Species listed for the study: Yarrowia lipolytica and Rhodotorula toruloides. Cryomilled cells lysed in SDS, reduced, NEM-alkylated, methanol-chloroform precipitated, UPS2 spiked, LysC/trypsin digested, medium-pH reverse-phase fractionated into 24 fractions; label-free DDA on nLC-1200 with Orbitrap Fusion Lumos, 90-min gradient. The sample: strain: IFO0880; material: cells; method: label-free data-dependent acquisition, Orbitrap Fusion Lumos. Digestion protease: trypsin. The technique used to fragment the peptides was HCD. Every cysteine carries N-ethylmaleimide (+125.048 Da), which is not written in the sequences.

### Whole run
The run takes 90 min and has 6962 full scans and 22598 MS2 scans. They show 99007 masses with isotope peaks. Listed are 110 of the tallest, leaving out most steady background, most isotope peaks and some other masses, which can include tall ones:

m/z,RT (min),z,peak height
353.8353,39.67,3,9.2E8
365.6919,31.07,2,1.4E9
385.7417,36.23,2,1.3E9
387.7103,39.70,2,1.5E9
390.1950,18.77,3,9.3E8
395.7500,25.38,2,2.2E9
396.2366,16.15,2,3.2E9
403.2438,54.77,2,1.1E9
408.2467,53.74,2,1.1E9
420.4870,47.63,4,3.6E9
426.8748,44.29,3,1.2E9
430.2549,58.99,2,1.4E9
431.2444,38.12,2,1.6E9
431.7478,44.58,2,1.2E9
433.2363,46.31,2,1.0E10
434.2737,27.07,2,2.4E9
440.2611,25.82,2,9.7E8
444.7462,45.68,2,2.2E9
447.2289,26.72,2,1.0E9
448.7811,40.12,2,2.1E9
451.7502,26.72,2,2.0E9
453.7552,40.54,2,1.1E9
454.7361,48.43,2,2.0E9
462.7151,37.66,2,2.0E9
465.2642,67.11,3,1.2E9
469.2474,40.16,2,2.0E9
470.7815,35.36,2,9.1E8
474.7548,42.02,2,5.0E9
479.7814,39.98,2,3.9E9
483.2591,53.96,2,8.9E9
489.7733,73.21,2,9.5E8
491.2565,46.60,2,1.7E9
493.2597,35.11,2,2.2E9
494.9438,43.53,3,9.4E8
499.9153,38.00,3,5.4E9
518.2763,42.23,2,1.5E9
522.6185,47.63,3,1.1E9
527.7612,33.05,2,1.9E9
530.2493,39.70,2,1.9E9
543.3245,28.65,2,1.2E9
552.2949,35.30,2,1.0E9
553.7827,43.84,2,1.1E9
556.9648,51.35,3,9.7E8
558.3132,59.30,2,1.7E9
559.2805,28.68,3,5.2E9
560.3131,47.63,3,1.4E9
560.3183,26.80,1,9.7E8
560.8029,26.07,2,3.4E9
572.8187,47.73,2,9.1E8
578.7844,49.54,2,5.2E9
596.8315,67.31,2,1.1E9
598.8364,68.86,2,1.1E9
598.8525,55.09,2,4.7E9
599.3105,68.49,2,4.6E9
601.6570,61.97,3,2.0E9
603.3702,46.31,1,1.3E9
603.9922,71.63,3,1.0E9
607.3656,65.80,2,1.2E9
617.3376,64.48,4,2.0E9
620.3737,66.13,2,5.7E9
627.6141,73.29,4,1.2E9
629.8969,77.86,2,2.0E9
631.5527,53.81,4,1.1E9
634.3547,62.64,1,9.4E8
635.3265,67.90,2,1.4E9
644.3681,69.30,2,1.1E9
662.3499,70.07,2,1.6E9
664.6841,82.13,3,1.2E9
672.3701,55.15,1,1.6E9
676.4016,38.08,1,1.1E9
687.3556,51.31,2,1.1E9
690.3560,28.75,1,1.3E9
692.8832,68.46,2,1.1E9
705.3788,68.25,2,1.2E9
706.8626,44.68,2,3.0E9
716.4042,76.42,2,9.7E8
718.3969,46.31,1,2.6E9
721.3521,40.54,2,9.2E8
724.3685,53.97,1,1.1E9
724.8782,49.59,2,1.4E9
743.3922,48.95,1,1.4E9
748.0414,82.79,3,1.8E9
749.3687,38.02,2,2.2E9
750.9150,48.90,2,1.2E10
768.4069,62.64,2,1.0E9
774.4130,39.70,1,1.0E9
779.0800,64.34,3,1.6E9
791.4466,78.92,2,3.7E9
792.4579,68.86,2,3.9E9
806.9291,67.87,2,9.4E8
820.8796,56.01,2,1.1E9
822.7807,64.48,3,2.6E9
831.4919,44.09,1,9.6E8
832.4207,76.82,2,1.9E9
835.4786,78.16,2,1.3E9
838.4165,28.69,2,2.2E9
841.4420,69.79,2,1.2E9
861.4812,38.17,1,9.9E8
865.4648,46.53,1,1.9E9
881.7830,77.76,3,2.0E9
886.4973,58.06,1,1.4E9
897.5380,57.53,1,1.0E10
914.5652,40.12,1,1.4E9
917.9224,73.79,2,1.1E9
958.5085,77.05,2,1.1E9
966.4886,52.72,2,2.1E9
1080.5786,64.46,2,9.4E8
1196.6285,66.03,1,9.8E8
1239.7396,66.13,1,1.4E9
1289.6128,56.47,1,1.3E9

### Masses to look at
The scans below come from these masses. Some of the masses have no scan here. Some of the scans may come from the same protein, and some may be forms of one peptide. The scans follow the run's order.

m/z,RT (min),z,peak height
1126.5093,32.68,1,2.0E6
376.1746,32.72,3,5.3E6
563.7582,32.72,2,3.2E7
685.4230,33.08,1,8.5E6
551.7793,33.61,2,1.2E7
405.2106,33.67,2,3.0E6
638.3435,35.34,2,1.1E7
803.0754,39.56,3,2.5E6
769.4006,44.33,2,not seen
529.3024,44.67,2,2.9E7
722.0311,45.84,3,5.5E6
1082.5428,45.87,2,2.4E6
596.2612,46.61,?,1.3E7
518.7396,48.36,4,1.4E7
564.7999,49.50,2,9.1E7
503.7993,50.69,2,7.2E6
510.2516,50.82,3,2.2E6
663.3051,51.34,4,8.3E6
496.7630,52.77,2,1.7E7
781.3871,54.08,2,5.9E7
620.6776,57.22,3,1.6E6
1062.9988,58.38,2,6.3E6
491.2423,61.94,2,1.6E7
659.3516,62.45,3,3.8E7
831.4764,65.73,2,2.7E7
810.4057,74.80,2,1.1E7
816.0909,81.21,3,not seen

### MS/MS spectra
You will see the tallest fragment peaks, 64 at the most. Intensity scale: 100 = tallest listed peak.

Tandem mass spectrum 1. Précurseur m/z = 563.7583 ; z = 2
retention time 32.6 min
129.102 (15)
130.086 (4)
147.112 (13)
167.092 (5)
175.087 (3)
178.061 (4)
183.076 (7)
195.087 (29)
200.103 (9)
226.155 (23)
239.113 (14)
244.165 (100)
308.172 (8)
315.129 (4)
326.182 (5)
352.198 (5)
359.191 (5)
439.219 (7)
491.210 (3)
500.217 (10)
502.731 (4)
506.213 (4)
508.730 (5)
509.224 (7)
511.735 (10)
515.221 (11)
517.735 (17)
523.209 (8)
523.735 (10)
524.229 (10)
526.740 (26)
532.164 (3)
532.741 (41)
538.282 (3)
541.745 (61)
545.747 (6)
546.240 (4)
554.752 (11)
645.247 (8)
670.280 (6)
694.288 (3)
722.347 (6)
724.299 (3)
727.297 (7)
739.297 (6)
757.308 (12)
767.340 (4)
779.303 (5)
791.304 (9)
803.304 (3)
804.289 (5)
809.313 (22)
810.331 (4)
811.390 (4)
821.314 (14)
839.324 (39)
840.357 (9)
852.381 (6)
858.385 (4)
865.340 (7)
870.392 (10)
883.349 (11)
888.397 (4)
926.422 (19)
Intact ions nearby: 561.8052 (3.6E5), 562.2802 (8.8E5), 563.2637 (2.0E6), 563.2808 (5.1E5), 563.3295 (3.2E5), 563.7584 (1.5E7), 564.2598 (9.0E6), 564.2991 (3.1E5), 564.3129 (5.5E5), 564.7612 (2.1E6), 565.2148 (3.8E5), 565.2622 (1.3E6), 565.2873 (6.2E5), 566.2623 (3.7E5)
Peak annotations:
y1 147.112
y2 244.165
y8 888.397
b2 239.113
b3 352.198
b8 883.349
y1-H2O 129.102
y1-NH3 130.086
y2-H2O 226.155
y5-H2O 523.209
y6-H2O 670.280
y7-H2O 757.308
y8-H2O 870.392
b8-H2O 865.340
precursor-H2O^2 554.752
Rank 1: THLSFSADPK, carrying an aluminium ion in place of three protons (+23.958 Da) at an undetermined site
Probability: 0.40
Protein: C-1-tetrahydrofolate synthase, cytoplasmic (AAT19DRAFT_15366, A0A2T0A717), if the peptide is right

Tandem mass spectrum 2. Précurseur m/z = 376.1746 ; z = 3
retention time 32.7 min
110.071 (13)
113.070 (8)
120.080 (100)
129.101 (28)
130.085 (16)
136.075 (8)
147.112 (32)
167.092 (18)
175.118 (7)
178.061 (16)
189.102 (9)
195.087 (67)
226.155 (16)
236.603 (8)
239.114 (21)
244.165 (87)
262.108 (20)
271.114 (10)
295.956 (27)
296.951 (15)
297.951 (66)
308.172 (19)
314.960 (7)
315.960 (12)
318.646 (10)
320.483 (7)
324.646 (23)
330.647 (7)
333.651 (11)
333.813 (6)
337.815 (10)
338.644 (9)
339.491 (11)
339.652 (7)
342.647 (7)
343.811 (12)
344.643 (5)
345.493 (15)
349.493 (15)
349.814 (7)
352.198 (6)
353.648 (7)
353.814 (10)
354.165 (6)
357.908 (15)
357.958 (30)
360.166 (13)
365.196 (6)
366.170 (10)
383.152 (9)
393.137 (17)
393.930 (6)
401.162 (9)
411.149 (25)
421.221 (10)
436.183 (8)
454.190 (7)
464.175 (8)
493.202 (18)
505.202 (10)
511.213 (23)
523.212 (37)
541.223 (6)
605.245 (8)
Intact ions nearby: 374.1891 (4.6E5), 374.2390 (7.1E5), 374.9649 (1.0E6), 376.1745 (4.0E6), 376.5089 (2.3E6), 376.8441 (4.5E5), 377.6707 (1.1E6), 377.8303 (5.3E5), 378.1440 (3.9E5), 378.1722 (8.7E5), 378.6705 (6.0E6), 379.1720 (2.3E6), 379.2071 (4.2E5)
Peak annotations:
y1 147.112
y2 244.165
y3 383.152
y4 454.190
y5 541.223
y5^2 271.114
y6^2 344.643
b2 239.114
b3 352.198
y1-H2O 129.101
y1-NH3 130.085
y2-H2O 226.155
y4-H2O 436.183
y5-H2O 523.212
y5-H2O^2 262.108
b4-H2O 421.221
Imm-H 110.071
Imm-F 120.080
Rank 1: THLSFSADPK plus an aluminium ion in place of three protons (+23.958 Da), site not determined
Probability: 0.90
Protein: C-1-tetrahydrofolate synthase, cytoplasmic (AAT19DRAFT_15366, A0A2T0A717)

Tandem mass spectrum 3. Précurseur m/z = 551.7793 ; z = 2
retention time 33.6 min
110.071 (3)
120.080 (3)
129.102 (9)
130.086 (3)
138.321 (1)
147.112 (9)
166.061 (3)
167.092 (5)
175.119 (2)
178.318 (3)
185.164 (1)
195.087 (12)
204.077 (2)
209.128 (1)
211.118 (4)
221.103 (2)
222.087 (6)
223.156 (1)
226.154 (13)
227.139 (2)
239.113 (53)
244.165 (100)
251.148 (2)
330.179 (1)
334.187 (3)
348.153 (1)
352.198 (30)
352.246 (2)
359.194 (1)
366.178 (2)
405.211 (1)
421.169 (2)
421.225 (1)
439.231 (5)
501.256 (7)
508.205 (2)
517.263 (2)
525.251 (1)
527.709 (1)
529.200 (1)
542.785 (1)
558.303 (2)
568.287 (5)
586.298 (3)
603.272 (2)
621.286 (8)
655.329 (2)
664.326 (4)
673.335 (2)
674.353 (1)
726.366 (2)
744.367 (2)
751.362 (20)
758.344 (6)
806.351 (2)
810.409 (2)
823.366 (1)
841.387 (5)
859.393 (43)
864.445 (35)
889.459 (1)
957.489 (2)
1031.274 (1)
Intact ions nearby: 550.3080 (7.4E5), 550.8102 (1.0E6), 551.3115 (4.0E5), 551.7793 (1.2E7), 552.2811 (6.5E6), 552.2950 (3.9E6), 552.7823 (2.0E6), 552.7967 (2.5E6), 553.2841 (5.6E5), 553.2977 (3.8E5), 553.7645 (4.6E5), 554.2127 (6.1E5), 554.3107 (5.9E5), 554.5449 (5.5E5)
Compared with scan 2, this peptide measures about 23.96 Da lighter. Recurring here: scan 2's b2, b3, y1 and y2. Moved by the same mass: that scan's y3 to 359.194, y5 to 517.263.
Peak annotations:
y1 147.112
y2 244.165
y3 359.194
y5 517.263
y6 664.326
y7 751.362
y8 864.445
y9^2 501.256
b2 239.113
b3 352.198
b4 439.231
b5 586.298
b6 673.335
b7 744.367
b8 859.393
y1-H2O 129.102
y1-NH3 130.086
y2-H2O 226.154
y2-NH3 227.139
b2-H2O 221.103
b3-H2O 334.187
b5-H2O 568.287
b8-H2O 841.387
a2 211.118
a5 558.303
internal-HL-CO 223.156
internal-HL 251.148
internal-FSAD 421.169
Imm-H 110.071
Imm-F 120.080
Rank 1: THLSFSADPK
Probability: 0.99
Protein: C-1-tetrahydrofolate synthase, cytoplasmic (AAT19DRAFT_15366, A0A2T0A717)

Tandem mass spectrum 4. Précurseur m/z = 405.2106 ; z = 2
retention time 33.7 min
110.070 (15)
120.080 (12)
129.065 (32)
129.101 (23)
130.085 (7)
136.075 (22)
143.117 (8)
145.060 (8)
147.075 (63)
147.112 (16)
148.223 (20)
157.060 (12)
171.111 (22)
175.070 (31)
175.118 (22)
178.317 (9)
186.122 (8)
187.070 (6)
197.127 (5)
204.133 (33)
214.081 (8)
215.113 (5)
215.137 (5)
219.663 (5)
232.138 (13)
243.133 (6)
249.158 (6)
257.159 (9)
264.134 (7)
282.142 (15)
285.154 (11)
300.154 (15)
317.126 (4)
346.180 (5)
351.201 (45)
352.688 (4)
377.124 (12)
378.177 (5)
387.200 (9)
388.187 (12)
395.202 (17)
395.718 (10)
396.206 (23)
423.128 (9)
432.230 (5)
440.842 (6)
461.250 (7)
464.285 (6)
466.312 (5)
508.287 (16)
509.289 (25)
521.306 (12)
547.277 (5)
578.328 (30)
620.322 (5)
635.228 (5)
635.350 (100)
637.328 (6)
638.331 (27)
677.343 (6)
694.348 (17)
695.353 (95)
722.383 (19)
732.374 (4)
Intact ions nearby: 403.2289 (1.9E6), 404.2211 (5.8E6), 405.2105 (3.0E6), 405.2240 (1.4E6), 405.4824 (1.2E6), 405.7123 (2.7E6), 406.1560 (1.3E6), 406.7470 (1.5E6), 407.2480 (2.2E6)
Peak annotations:
y1 147.112
y2 204.133
y3 351.201
y4 464.285
y5 521.306
y6 578.328
y7 635.350
y8 722.383
b2 175.070
y1-H2O 129.101
y1-NH3 130.085
y2-H2O 186.122
y8-H2O^2 352.688
b2-H2O 157.060
b3-H2O 214.081
a2 147.075
precursor-H2O^2 396.206
internal-GL-CO 143.117
internal-SG 145.060
internal-GL 171.111
internal-GGGL 285.154
Imm-F 120.080
Rank 1: SSGGGLFGK
Probability: 0.99
Protein: BY PROTMAP: gi|472580743|gb|EMS18521.1| WW/Rsp5/WWP domain containing protein [Rhodosporidium toruloides NP11] gi|647402969|emb|CDR49157.1| RHTO0S23e01882g1_1 [Rhodosporidium toruloides] (FGENESH: predicted gene_1.21, A0A0K3C6R6)

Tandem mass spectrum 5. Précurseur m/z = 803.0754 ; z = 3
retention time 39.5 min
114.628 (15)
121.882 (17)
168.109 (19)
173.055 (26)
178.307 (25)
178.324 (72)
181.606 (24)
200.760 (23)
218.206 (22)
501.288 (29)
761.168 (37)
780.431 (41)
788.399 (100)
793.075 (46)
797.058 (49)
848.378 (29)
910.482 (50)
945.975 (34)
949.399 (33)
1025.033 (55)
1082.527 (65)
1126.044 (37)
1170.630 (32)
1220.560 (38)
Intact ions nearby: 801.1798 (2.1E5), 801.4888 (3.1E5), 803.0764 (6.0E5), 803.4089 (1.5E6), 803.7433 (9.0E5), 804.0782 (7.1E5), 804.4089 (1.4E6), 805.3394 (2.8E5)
Peak annotations:
y15^2 780.431
y17^2 910.482
y20^2 1025.033
y21^2 1082.527
b9 949.399
b12 1220.560
y9-H2O^2 501.288
y11-NH3 1170.630
precursor-H2O^3 797.058
Rank 1: SRDSAAMETLASPAPTPQRPAPR
Probability: 0.90
Protein: GAR domain-containing protein (AAT19DRAFT_11241, A0A2S9ZXL4)

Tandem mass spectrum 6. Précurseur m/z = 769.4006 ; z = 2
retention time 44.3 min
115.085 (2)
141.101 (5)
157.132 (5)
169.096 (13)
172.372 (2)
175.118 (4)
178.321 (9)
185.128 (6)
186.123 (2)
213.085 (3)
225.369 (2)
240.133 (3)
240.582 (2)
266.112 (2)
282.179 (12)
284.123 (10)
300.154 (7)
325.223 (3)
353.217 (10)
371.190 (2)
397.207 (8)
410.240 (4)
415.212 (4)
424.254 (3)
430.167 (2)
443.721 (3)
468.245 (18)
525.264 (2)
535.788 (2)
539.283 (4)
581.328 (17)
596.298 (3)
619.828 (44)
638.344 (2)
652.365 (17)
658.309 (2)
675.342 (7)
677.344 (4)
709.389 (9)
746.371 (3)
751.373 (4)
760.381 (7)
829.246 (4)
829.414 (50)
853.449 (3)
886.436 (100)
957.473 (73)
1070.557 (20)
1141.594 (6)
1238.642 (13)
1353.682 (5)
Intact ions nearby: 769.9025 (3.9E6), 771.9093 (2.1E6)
Peak annotations:
y1 175.118
y7 675.342
y9 829.414
y9^2 415.212
y10 886.436
y10^2 443.721
y11 957.473
y12 1070.557
y12^2 535.788
y13 1141.594
y14 1238.642
y14^2 619.828
y15 1353.682
y15^2 677.344
b2 185.128
b3 300.154
b4 397.207
b5 468.245
b6 581.328
b7 652.365
b8 709.389
y7-NH3 658.309
a2 157.132
internal-PA-CO 141.101
internal-PA 169.096
internal-DP 213.085
internal-PAL 282.179
internal-DPA 284.123
internal-PALA 353.217
internal-PALAG 410.240
Rank 1: ALDPALAGPGPSSSAAR
Probability: 0.99
Protein: TPR-like protein (FGENESH: predicted gene_1.98, A0A0K3C6G1)

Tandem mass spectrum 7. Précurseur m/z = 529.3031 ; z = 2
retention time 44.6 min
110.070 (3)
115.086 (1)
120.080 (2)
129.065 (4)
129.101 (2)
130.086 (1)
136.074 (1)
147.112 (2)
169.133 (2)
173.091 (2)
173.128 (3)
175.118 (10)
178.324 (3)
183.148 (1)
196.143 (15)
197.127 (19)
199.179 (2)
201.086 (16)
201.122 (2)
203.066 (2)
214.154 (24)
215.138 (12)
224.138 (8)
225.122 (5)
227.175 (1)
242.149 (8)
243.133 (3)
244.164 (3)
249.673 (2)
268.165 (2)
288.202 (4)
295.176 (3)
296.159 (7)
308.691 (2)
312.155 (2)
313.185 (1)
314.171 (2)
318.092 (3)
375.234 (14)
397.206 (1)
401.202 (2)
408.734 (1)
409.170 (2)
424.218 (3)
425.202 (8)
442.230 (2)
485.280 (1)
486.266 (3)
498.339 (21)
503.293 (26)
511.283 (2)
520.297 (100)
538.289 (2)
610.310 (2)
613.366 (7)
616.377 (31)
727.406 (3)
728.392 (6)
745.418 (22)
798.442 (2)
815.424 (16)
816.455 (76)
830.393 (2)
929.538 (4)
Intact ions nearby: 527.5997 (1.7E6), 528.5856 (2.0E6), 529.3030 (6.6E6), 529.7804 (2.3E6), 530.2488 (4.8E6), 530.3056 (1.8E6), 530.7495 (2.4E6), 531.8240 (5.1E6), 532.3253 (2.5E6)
Peak annotations:
y1 175.118
y2 288.202
y3 375.234
y4 503.293
y5 616.377
y5^2 308.691
y6 745.418
y7 816.455
y7^2 408.734
y8 929.538
b2 242.149
b3 313.185
b4 442.230
y4-H2O 485.280
y4-NH3 486.266
y6-H2O 727.406
y6-NH3 728.392
y7-H2O 798.442
b2-H2O 224.138
b2-NH3 225.122
b3-H2O 295.176
b3-NH3 296.159
b4-H2O 424.218
b4-NH3 425.202
b5-NH3 538.289
a2 214.154
precursor-H2O^2 520.297
internal-AE-CO 173.091
internal-SL-CO 173.128
internal-AE 201.086
internal-SL 201.122
internal-EI-CO 215.138
internal-EI 243.133
internal-IAE 314.171
Rank 1: QIAEIQSLR
Probability: 0.99
Protein: FGENESH: predicted gene_16.127 protein (FGENESH: predicted gene_16.127, A0A0K3CRV6)

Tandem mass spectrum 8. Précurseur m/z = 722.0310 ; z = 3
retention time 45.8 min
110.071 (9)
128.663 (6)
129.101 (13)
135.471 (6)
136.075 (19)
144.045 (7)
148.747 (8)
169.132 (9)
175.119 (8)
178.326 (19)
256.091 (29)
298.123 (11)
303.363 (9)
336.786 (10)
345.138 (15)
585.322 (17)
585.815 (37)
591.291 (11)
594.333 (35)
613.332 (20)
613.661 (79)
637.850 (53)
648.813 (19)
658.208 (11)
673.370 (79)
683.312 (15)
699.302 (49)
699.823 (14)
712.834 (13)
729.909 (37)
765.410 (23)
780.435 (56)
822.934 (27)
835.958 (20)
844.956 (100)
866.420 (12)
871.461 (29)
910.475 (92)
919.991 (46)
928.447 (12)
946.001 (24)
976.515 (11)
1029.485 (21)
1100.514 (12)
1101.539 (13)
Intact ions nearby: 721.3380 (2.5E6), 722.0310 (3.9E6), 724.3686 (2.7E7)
Peak annotations:
y1 175.119
y11^2 594.333
y12^2 637.850
y13^2 673.370
y14^2 729.909
y15^2 780.435
y16^2 844.956
y17^2 910.475
y18^2 946.001
b4 345.138
y11-NH3^2 585.815
y16-H2O^2 835.958
b3-H2O 256.091
Rank 1: DSAAMETLASPAPTPQRPAPR
Probability: 0.90
Protein: GAR domain-containing protein (AAT19DRAFT_11241, A0A2S9ZXL4)

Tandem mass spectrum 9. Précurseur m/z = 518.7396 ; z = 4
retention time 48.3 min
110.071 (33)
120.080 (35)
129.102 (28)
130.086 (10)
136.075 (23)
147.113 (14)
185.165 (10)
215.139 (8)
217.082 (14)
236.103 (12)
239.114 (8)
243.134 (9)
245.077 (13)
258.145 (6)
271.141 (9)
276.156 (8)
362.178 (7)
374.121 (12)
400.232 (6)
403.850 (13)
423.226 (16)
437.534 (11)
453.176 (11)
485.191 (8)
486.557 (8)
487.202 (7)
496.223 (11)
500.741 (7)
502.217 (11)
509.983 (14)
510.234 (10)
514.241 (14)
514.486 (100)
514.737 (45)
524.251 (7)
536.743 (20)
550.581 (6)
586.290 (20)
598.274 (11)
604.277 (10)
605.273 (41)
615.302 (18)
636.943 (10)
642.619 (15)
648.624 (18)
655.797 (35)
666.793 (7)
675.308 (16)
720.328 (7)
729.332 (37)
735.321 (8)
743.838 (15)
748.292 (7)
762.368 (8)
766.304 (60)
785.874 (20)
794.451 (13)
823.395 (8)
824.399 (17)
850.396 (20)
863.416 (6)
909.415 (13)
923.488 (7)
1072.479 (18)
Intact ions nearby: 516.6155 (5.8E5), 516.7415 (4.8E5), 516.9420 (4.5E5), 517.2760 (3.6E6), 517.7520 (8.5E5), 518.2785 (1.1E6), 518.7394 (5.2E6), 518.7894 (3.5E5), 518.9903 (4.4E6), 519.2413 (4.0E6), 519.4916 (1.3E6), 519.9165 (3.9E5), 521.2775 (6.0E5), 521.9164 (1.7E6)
Peak annotations:
y1 147.113
y2 276.156
y3 423.226
y4 586.290
y5^2 362.178
y7 909.415
y8 1072.479
y8^2 536.743
y9^2 605.273
y9^3 403.850
y10^2 655.797
y10^3 437.534
y11^2 729.332
y11^3 486.557
y12^2 785.874
y12^3 524.251
y13^2 850.396
y15^3 648.624
b4 502.217
b5 615.302
b6 762.368
b7 863.416
b8^2 500.741
b11^2 675.308
b12^2 743.838
b12^3 496.223
b13^3 550.581
b15^3 642.619
y1-H2O 129.102
y1-NH3 130.086
y2-H2O 258.145
y11-H2O^2 720.328
b4-NH3 485.191
b5-NH3 598.274
b11-NH3^2 666.793
b12-NH3^2 735.321
precursor-H2O^4 514.241
precursor-NH3^4 514.486
internal-EI-CO 215.139
internal-DE-CO 217.082
internal-TH 239.114
internal-EI 243.134
internal-DE 245.077
internal-DEE 374.121
internal-DEEI 487.202
Imm-H 110.071
Imm-F 120.080
Imm-Y 136.075
precursor-NH3^4 iso1 514.737
Rank 1: KDEEIFTHYGEHYFEK
Probability: 0.99
Protein: BY PROTMAP: gi|647397374|emb|CDR40350.1| RHTO0S05e02102g1_1 [Rhodosporidium toruloides] (FGENESH: predicted gene_6.453, A0A0K3CGJ1)

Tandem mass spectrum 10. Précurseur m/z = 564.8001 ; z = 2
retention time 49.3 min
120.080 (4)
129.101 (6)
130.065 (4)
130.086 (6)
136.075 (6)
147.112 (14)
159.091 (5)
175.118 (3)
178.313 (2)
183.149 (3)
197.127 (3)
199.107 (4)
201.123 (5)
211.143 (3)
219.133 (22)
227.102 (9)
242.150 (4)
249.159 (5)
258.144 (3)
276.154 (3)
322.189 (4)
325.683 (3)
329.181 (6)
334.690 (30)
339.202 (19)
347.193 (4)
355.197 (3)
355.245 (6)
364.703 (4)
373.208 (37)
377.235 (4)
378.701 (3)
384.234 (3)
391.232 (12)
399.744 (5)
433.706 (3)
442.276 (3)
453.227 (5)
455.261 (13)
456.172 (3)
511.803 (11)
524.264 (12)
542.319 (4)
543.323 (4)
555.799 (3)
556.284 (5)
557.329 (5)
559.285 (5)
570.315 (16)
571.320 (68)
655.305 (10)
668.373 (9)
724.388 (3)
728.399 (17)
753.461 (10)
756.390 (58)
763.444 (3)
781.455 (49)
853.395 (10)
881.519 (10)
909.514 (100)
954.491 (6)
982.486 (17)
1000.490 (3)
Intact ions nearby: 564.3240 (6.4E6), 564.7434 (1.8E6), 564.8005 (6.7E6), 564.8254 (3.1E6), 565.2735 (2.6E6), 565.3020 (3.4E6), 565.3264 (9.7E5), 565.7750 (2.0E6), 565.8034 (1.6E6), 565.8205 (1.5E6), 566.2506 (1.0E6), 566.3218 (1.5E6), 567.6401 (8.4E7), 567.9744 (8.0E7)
Peak annotations:
y1 147.112
y2 276.154
y3 373.208
y4 559.285
b3 384.234
b4 570.315
b5 756.390
b5^2 378.701
b7 982.486
y1-H2O 129.101
y1-NH3 130.086
y2-H2O 258.144
y3-H2O 355.197
a4 542.319
a5 728.399
a7 954.491
precursor-H2O^2 555.799
precursor-NH3^2 556.284
Imm-W 159.091
Rank 1: RNLWWPEK
Probability: 0.98
Protein: CN hydrolase domain-containing protein (FGENESH: predicted gene_6.313, A0A0K3CG80)

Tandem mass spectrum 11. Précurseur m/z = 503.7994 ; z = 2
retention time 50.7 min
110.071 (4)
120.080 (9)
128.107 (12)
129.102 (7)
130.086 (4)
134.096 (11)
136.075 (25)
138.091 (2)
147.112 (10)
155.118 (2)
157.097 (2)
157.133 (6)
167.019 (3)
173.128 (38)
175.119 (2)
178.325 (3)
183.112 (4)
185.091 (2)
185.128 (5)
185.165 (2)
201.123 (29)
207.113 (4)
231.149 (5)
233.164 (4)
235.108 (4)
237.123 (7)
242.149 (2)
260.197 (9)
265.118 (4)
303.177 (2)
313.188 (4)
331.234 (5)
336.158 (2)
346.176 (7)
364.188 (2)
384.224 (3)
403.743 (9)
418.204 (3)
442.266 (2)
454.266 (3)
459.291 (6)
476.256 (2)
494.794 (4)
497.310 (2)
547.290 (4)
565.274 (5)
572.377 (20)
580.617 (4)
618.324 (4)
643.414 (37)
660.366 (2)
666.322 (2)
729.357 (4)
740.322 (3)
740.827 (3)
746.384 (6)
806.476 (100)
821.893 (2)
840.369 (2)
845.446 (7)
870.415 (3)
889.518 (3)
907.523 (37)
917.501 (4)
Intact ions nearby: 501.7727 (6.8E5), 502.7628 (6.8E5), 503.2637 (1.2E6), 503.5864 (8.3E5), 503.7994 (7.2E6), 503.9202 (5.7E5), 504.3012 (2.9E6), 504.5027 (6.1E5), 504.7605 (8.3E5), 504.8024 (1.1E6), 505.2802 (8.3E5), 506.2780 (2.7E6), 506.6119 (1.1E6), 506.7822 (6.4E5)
Peak annotations:
y1 147.112
y2 260.197
y3 331.234
y4 459.291
y5 572.377
y6 643.414
y7 806.476
y7^2 403.743
y8 907.523
y8^2 454.266
b2 201.123
b3 364.188
y1-H2O 129.102
y1-NH3 130.086
y4-NH3 442.266
y8-H2O 889.518
b2-H2O 183.112
b3-H2O 346.176
a2 173.128
precursor-H2O^2 494.794
internal-AL-CO 157.133
internal-AL 185.128
internal-YA-CO 207.113
internal-YA 235.108
internal-TY-CO 237.123
internal-LQ 242.149
internal-TY 265.118
internal-ALQ 313.188
internal-ALQA 384.224
Imm-Y 136.075
Rank 1: VTYALQALK
Probability: 0.99
Protein: Glutathione S-transferase, C-terminal-like protein (AAT19DRAFT_8789, A0A2T0AI77)

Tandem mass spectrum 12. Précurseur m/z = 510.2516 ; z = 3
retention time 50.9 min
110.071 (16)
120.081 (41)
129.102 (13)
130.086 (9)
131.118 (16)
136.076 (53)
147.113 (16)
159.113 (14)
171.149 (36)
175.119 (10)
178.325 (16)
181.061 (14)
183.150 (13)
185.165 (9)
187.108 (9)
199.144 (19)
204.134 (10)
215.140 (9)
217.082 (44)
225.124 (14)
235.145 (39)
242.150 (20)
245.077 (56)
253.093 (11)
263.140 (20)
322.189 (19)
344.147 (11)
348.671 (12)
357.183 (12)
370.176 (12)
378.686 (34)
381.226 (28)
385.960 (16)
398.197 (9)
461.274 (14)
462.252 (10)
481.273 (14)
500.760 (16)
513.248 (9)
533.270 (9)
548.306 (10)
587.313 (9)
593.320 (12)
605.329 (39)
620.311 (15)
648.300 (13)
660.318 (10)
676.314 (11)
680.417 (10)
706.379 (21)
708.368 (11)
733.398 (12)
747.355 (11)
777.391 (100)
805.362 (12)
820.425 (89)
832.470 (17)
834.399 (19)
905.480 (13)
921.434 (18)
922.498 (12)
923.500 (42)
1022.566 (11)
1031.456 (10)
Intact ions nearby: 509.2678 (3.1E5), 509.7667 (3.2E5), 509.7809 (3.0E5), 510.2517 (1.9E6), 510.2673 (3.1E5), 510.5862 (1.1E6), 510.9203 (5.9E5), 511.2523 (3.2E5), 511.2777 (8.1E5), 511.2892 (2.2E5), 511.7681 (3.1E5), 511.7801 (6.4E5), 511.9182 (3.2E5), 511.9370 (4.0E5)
Peak annotations:
y1 147.113
y2 204.134
y5 461.274
y6 548.306
y7 605.329
y8 706.379
b4 513.248
b5 660.318
y1-H2O 129.102
y1-NH3 130.086
y2-NH3 187.108
y7-H2O 587.313
b6-H2O 805.362
Imm-H 110.071
Imm-F 120.081
Imm-Y 136.076
Rank 1: FDHIFYTGSGTVGK
Probability: 0.99
Protein: Aldehyde dehydrogenase (FGENESH: predicted gene_9.37, A0A061BG46)

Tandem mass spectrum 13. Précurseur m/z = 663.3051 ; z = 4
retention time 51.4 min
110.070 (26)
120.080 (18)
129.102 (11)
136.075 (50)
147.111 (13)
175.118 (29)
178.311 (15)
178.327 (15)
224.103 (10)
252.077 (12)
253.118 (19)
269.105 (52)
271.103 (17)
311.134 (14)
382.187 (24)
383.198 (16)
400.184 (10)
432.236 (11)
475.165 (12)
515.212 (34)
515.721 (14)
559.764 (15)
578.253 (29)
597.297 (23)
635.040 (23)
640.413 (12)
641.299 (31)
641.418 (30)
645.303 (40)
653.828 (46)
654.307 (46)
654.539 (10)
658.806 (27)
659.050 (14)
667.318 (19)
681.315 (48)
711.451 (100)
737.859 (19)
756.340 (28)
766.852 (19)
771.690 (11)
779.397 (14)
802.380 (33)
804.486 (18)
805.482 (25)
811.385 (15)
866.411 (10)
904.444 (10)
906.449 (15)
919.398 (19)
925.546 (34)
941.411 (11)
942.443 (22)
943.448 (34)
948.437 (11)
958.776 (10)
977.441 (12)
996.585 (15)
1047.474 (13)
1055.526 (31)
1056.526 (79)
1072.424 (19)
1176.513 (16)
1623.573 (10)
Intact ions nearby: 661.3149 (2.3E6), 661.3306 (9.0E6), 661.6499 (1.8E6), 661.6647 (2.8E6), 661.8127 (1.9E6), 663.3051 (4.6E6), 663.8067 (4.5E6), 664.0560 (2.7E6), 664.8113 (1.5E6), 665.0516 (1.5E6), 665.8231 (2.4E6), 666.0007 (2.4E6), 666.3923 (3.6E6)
Peak annotations:
y1 175.118
y5 641.299
y6 756.340
y7 919.398
y8 1047.474
y9 1176.513
y10^2 645.303
y12^2 766.852
y19^3 771.690
b8 906.449
b10^2 559.764
b12^2 681.315
b13^2 737.859
b14^2 802.380
b15^2 866.411
y8-NH3^2 515.721
precursor-H2O^4 658.806
precursor-NH3^4 659.050
Imm-H 110.070
Imm-Y 136.075
Rank 1: [Acetyl]-ASHDSRPLPDGWIEQYDSNHQR
Probability: 0.90
Protein: BY PROTMAP: gi|472580743|gb|EMS18521.1| WW/Rsp5/WWP domain containing protein [Rhodosporidium toruloides NP11] gi|647402969|emb|CDR49157.1| RHTO0S23e01882g1_1 [Rhodosporidium toruloides] (FGENESH: predicted gene_1.21, A0A0K3C6R6)

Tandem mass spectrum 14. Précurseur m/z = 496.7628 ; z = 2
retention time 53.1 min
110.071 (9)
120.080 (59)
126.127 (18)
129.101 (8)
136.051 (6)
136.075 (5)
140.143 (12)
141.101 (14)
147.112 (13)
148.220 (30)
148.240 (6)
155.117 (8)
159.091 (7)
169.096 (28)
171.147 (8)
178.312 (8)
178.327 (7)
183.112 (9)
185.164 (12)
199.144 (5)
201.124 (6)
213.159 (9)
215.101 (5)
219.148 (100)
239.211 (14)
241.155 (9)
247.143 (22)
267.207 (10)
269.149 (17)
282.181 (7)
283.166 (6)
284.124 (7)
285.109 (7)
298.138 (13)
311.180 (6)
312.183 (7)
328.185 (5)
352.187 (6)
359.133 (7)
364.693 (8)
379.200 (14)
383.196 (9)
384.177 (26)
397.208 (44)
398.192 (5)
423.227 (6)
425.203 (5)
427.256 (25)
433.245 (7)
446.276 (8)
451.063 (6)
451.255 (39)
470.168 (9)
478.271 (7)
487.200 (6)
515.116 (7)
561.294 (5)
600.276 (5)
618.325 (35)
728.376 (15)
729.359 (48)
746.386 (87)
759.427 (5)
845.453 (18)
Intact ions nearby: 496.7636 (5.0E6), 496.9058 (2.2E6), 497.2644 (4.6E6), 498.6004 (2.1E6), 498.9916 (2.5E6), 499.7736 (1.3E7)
Peak annotations:
y1 147.112
y3 446.276
y4 561.294
y5 618.325
y6 746.386
y7 845.453
y7^2 423.227
b2 247.143
y1-H2O 129.101
y6-H2O 728.376
y6-NH3 729.359
y6-H2O^2 364.693
a2 219.148
internal-GDW 359.133
Imm-F 120.080
Imm-W 159.091
Rank 1: FVQGDWIK
Probability: 0.99
Protein: C-1-tetrahydrofolate synthase, cytoplasmic (AAT19DRAFT_15366, A0A2T0A717)

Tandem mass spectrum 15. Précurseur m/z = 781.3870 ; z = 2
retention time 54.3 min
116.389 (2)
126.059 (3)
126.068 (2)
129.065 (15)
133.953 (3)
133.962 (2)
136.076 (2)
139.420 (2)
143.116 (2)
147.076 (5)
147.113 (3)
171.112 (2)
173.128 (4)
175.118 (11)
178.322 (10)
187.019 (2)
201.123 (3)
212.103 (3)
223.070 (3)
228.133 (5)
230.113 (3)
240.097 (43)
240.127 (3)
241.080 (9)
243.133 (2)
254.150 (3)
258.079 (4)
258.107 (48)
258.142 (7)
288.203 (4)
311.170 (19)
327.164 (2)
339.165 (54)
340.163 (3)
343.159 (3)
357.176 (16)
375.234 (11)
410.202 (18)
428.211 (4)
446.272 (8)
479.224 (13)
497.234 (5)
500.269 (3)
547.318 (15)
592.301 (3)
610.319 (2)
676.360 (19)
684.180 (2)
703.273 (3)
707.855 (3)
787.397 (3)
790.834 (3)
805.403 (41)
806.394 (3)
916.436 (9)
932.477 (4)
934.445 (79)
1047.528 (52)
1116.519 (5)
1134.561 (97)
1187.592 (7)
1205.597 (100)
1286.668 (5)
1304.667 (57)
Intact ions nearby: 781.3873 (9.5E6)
Peak annotations:
y1 175.118
y2 288.203
y3 375.234
y4 446.272
y5 547.318
y6 676.360
y7 805.403
y8 934.445
y9 1047.528
y10 1134.561
y11 1205.597
y12 1304.667
b2 258.107
b3 357.176
b4 428.211
y7-H2O 787.397
y8-H2O 916.436
y11-H2O 1187.592
y13-H2O^2 707.855
b2-H2O 240.097
b2-NH3 241.080
b3-H2O 339.165
b4-H2O 410.202
b5-H2O 497.234
b6-H2O 610.319
a2 230.113
internal-VA-CO 143.116
internal-VA 171.112
internal-SL-CO 173.128
internal-SL 201.123
internal-QV 228.133
internal-LE 243.133
internal-VAS 258.142
Rank 1: EQVASLEEETASLR
Probability: 0.99
Protein: FGENESH: predicted gene_16.127 protein (FGENESH: predicted gene_16.127, A0A0K3CRV6)

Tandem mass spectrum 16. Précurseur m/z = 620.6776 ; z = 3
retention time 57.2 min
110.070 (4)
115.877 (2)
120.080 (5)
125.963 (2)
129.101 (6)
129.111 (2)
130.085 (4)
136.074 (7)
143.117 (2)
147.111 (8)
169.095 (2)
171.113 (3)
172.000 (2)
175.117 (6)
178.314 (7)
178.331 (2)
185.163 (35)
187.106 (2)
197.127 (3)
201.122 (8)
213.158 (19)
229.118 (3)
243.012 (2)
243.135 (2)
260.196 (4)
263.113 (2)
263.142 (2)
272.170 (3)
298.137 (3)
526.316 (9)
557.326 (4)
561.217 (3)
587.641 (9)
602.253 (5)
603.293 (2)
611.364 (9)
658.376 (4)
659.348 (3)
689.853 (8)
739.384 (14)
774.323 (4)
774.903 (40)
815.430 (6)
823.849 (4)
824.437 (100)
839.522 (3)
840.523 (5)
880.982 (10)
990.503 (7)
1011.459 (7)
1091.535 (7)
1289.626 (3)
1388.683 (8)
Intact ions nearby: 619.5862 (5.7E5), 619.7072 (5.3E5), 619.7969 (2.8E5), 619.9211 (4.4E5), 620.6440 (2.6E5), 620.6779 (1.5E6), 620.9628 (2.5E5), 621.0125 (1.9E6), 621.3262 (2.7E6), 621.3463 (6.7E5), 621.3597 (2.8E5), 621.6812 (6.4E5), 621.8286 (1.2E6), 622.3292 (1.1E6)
Peak annotations:
y1 147.111
y2 260.196
y5 557.326
y6 658.376
y12^2 689.853
y13^2 739.384
y14^2 774.903
y15^2 824.437
y16^2 880.982
b2 213.158
y1-H2O 129.101
y1-NH3 130.085
y10-NH3 1091.535
y15-H2O^2 815.430
a2 185.163
internal-VA-CO 143.117
internal-PA 169.095
internal-VA 171.113
internal-EI 243.135
internal-PAE 298.137
Imm-F 120.080
Rank 1: VIVAVNRFTSDTPAEIK
Probability: 0.99
Protein: C-1-tetrahydrofolate synthase, cytoplasmic (AAT19DRAFT_15366, A0A2T0A717)

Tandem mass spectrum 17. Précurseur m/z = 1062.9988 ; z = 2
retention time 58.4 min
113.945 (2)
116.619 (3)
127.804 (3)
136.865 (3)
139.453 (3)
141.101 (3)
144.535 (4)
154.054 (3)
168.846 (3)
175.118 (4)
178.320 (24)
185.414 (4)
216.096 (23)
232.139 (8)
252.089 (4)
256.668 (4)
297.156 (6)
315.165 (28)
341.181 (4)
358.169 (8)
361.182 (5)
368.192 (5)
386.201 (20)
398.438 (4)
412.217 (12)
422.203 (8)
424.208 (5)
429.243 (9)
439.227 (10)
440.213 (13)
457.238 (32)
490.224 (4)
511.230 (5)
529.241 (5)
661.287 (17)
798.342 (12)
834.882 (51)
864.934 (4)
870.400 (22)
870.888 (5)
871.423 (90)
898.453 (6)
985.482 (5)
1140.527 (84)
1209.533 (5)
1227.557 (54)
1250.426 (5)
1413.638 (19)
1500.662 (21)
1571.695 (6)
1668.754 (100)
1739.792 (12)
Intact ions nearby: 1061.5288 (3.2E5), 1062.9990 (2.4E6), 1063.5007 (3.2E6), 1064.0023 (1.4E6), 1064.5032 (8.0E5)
Peak annotations:
y1 175.118
y2 232.139
y3 361.182
y4 490.224
y6 661.287
y8 871.423
y11 1140.527
y12 1227.557
y13 1413.638
y14 1500.662
y15 1571.695
y16 1668.754
y16^2 834.882
y17 1739.792
y17^2 870.400
b2 216.096
b3 315.165
b4 386.201
b5 457.238
b3-H2O 297.156
b4-H2O 368.192
b5-H2O 439.227
b5-NH3 440.213
a5 429.243
internal-PASWS 529.241
Rank 1: TNVAAPASWSPGDPIGNEEGR
Probability: 0.99
Protein: CN hydrolase domain-containing protein (FGENESH: predicted gene_6.313, A0A0K3CG80)

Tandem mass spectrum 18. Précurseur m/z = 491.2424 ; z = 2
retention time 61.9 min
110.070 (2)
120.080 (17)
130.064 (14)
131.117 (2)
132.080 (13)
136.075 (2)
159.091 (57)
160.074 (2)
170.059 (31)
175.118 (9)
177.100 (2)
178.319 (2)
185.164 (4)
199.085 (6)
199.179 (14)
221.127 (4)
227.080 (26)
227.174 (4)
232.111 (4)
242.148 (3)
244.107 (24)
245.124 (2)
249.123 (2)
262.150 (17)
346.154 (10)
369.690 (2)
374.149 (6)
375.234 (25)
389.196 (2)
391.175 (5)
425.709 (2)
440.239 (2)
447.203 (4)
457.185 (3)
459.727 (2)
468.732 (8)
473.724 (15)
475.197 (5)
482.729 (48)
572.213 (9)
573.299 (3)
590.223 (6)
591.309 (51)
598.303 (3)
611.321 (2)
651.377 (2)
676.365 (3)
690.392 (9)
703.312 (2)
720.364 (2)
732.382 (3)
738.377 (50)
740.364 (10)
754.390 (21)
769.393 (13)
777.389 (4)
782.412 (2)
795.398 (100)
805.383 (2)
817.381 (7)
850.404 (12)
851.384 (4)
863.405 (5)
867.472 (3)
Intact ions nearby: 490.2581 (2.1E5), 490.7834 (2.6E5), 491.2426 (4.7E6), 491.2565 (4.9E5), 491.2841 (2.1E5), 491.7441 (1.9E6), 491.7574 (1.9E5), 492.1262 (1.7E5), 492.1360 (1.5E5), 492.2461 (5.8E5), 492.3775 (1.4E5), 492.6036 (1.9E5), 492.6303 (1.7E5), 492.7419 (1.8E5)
Peak annotations: none
Rank 1: unidentified

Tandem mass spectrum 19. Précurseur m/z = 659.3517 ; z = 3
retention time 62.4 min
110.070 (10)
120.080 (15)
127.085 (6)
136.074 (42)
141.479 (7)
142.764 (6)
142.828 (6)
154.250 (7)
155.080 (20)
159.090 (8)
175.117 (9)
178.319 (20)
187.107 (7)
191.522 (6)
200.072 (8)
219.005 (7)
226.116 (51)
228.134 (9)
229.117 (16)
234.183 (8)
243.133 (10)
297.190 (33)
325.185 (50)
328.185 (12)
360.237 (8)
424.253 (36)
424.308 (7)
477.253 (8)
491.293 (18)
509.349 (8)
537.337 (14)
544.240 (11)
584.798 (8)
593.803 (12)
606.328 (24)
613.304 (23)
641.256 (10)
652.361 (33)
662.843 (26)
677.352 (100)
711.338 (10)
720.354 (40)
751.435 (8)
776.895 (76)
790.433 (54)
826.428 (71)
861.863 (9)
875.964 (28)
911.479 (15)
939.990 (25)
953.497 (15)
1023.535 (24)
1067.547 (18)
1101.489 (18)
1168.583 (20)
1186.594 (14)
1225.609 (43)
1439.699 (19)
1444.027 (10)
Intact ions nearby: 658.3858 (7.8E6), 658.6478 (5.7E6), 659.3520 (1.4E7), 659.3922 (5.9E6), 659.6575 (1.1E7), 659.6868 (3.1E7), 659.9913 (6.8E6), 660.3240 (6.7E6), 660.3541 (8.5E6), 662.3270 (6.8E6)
Peak annotations:
y4 491.293
y6 677.352
y7 790.433
y8 953.497
y8^2 477.253
y9 1067.547
y10 1168.583
y10^2 584.798
y11 1225.609
y11^2 613.304
y12^2 662.843
y13 1439.699
y13^2 720.354
y14^2 776.895
y15^2 826.428
y16^2 875.964
y17^2 911.479
y18^2 939.990
b2 155.080
b3 226.116
b4 325.185
b5 424.253
b6 537.337
b7 652.361
b8 751.435
b11 1023.535
b12 1186.594
y13-H2O^2 711.338
a2 127.085
a4 297.190
internal-GAV 228.134
internal-ID 229.117
internal-VID 328.185
Imm-Y 136.074
Rank 1: PGAVVIDVGTNYIADSTRK
Probability: 0.99
Protein: C-1-tetrahydrofolate synthase, cytoplasmic (AAT19DRAFT_15366, A0A2T0A717)

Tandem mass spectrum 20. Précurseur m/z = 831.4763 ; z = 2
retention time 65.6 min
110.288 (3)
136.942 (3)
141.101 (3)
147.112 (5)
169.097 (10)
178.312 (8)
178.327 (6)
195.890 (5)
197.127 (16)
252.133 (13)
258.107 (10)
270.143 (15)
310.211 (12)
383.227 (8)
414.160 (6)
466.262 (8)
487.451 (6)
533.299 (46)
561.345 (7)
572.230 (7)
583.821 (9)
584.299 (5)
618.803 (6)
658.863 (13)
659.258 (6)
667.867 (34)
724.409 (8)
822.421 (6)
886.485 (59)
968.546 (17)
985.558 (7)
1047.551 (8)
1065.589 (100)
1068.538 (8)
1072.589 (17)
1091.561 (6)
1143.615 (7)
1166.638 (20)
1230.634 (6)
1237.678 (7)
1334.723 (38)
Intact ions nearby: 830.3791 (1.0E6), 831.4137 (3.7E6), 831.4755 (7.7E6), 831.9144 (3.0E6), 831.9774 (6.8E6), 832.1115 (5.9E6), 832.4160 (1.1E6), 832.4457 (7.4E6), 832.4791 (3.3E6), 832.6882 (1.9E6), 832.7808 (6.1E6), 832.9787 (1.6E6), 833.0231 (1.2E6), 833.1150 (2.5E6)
Peak annotations:
y1 147.112
y10 968.546
y11 1065.589
y11^2 533.299
y12 1166.638
y12^2 583.821
y13 1237.678
y14 1334.723
y14^2 667.867
y15^2 724.409
y5-NH3 466.262
y14-H2O^2 658.863
b2-H2O 197.127
b3-H2O 310.211
internal-PA-CO 141.101
internal-PA 169.097
internal-PAT-H2O 252.133
internal-PAT 270.143
internal-TLPA 383.227
Rank 1: ITLPATPPLSTSAPAPK
Probability: 0.90
Protein: Nrap protein-domain containing protein (FGENESH: predicted gene_2.164, A0A0K3C608)

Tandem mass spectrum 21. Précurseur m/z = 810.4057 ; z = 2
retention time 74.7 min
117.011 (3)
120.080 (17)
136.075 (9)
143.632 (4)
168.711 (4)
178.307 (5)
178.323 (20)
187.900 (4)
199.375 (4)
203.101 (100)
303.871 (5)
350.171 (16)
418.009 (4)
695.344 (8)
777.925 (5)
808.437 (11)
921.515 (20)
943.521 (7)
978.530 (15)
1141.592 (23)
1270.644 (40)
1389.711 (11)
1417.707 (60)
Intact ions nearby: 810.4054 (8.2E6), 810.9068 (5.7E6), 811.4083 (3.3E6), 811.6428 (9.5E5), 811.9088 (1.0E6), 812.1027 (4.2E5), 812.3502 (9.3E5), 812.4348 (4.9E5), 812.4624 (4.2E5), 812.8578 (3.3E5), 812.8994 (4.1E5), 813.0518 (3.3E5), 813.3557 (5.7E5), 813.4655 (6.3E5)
Peak annotations: none
Rank 1: unidentified

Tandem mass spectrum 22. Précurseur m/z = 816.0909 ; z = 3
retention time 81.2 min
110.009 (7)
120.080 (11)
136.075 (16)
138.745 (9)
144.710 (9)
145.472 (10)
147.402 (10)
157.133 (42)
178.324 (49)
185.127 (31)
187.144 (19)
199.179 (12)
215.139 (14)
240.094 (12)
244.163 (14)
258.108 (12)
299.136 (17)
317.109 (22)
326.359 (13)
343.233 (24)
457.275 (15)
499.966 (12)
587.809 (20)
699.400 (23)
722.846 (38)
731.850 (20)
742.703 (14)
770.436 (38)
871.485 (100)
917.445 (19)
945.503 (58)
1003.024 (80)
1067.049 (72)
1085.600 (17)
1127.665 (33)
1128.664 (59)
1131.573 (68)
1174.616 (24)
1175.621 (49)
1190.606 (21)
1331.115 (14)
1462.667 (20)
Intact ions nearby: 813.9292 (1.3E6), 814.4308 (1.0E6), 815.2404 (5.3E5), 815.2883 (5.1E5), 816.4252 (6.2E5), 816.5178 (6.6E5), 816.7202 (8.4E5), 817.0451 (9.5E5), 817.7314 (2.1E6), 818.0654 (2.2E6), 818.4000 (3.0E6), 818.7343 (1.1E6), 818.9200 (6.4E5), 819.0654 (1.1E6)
Peak annotations:
y3 343.233
y4 457.275
y6 699.400
y7 770.436
y8 871.485
y17^2 945.503
y18^2 1003.024
y19^2 1067.049
y20^2 1131.573
b2 185.127
b8 917.445
b13^2 731.850
b13-H2O^2 722.846
a2 157.133
internal-TI-CO 187.144
internal-TI 215.139
internal-EQ 258.108
Imm-F 120.080
Rank 1: ALEQDFGRPAFETITAEINPVK
Probability: 0.65
Alternative assignments: ALEQDFGRPAFETITAELNPVK, probability 0.35
Protein: Aldehyde dehydrogenase (FGENESH: predicted gene_9.37, A0A061BG46)

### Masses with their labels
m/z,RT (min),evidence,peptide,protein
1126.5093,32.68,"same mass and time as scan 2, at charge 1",THLSFSADPK + an aluminium ion in place of three protons (+23.958 Da) (site open),"C-1-tetrahydrofolate synthase, cytoplasmic (A0A2T0A717)"
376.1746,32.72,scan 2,"THLSFSADPK plus an aluminium ion in place of three protons (+23.958 Da), site not determined","C-1-tetrahydrofolate synthase, cytoplasmic (A0A2T0A717)"
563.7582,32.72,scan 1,"THLSFSADPK plus an aluminium ion in place of three protons (+23.958 Da), site not determined (only a guess)","C-1-tetrahydrofolate synthase, cytoplasmic (A0A2T0A717), if the peptide is right"
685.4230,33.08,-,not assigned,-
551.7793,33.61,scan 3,THLSFSADPK,"C-1-tetrahydrofolate synthase, cytoplasmic (A0A2T0A717)"
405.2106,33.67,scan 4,SSGGGLFGK,BY PROTMAP: gi|472580743|gb|EMS18521.1| WW/Rsp5/WWP domain containing protein [Rhodosporidium toruloides NP11] gi|647402969|emb|CDR49157.1| RHTO0S23e01882g1_1 [Rhodosporidium toruloides] (A0A0K3C6R6)
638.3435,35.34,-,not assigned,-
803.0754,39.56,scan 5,SRDSAAMETLASPAPTPQRPAPR,GAR domain-containing protein (A0A2S9ZXL4)
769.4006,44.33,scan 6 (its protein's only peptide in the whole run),ALDPALAGPGPSSSAAR,TPR-like protein (A0A0K3C6G1) (rests on one peptide)
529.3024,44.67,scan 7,QIAEIQSLR,FGENESH: predicted gene_16.127 protein (A0A0K3CRV6)
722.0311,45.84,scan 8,DSAAMETLASPAPTPQRPAPR,GAR domain-containing protein (A0A2S9ZXL4)
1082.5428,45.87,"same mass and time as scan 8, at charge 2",DSAAMETLASPAPTPQRPAPR,GAR domain-containing protein (A0A2S9ZXL4)
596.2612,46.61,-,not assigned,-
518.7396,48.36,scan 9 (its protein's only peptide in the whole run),KDEEIFTHYGEHYFEK,BY PROTMAP: gi|647397374|emb|CDR40350.1| RHTO0S05e02102g1_1 [Rhodosporidium toruloides] (A0A0K3CGJ1) (rests on one peptide)
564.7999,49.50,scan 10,RNLWWPEK,CN hydrolase domain-containing protein (A0A0K3CG80)
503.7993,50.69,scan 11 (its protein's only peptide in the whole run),VTYALQALK,"Glutathione S-transferase, C-terminal-like protein (A0A2T0AI77) (rests on one peptide)"
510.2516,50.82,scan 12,FDHIFYTGSGTVGK,Aldehyde dehydrogenase (A0A061BG46)
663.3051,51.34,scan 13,[Acetyl]-ASHDSRPLPDGWIEQYDSNHQR,BY PROTMAP: gi|472580743|gb|EMS18521.1| WW/Rsp5/WWP domain containing protein [Rhodosporidium toruloides NP11] gi|647402969|emb|CDR49157.1| RHTO0S23e01882g1_1 [Rhodosporidium toruloides] (A0A0K3C6R6)
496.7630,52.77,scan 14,FVQGDWIK,"C-1-tetrahydrofolate synthase, cytoplasmic (A0A2T0A717)"
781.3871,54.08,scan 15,EQVASLEEETASLR,FGENESH: predicted gene_16.127 protein (A0A0K3CRV6)
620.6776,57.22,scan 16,VIVAVNRFTSDTPAEIK,"C-1-tetrahydrofolate synthase, cytoplasmic (A0A2T0A717)"
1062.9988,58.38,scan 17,TNVAAPASWSPGDPIGNEEGR,CN hydrolase domain-containing protein (A0A0K3CG80)
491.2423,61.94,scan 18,not assigned,-
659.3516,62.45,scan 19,PGAVVIDVGTNYIADSTRK,"C-1-tetrahydrofolate synthase, cytoplasmic (A0A2T0A717)"
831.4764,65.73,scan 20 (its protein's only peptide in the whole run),ITLPATPPLSTSAPAPK,Nrap protein-domain containing protein (A0A0K3C608) (rests on one peptide)
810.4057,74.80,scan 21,not assigned,-
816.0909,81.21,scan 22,ALEQDFGRPAFETITAEINPVK (I or L uncertain),Aldehyde dehydrogenase (A0A061BG46)

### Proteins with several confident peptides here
- Scans 2, 3, 14, 16 and 19: 4 peptides of C-1-tetrahydrofolate synthase, cytoplasmic (AAT19DRAFT_15366, A0A2T0A717). These scans cover residues 291-317, 828-844 and 943-952 of its 1010 residues. Scan 1 may belong here too.
- Scans 4 and 13: 2 peptides of BY PROTMAP: gi|472580743|gb|EMS18521.1| WW/Rsp5/WWP domain containing protein [Rhodosporidium toruloides NP11] gi|647402969|emb|CDR49157.1| RHTO0S23e01882g1_1 [Rhodosporidium toruloides] (FGENESH: predicted gene_1.21, A0A0K3C6R6). These scans cover residues 2-23 and 111-119 of its 243 residues.
- Scans 5 and 8: 2 peptides of GAR domain-containing protein (AAT19DRAFT_11241, A0A2S9ZXL4). These scans cover residues 558-580 of its 863 residues.
- Scans 7 and 15: 2 peptides of FGENESH: predicted gene_16.127 protein (FGENESH: predicted gene_16.127, A0A0K3CRV6). These scans cover residues 779-792 and 1252-1260 of its 1482 residues.
- Scans 10 and 17: 2 peptides of CN hydrolase domain-containing protein (FGENESH: predicted gene_6.313, A0A0K3CG80). These scans cover residues 179-186 and 297-317 of its 380 residues.
- Scans 12 and 22: 2 peptides of Aldehyde dehydrogenase (FGENESH: predicted gene_9.37, A0A061BG46). These scans cover residues 55-76 and 189-202 of its 504 residues.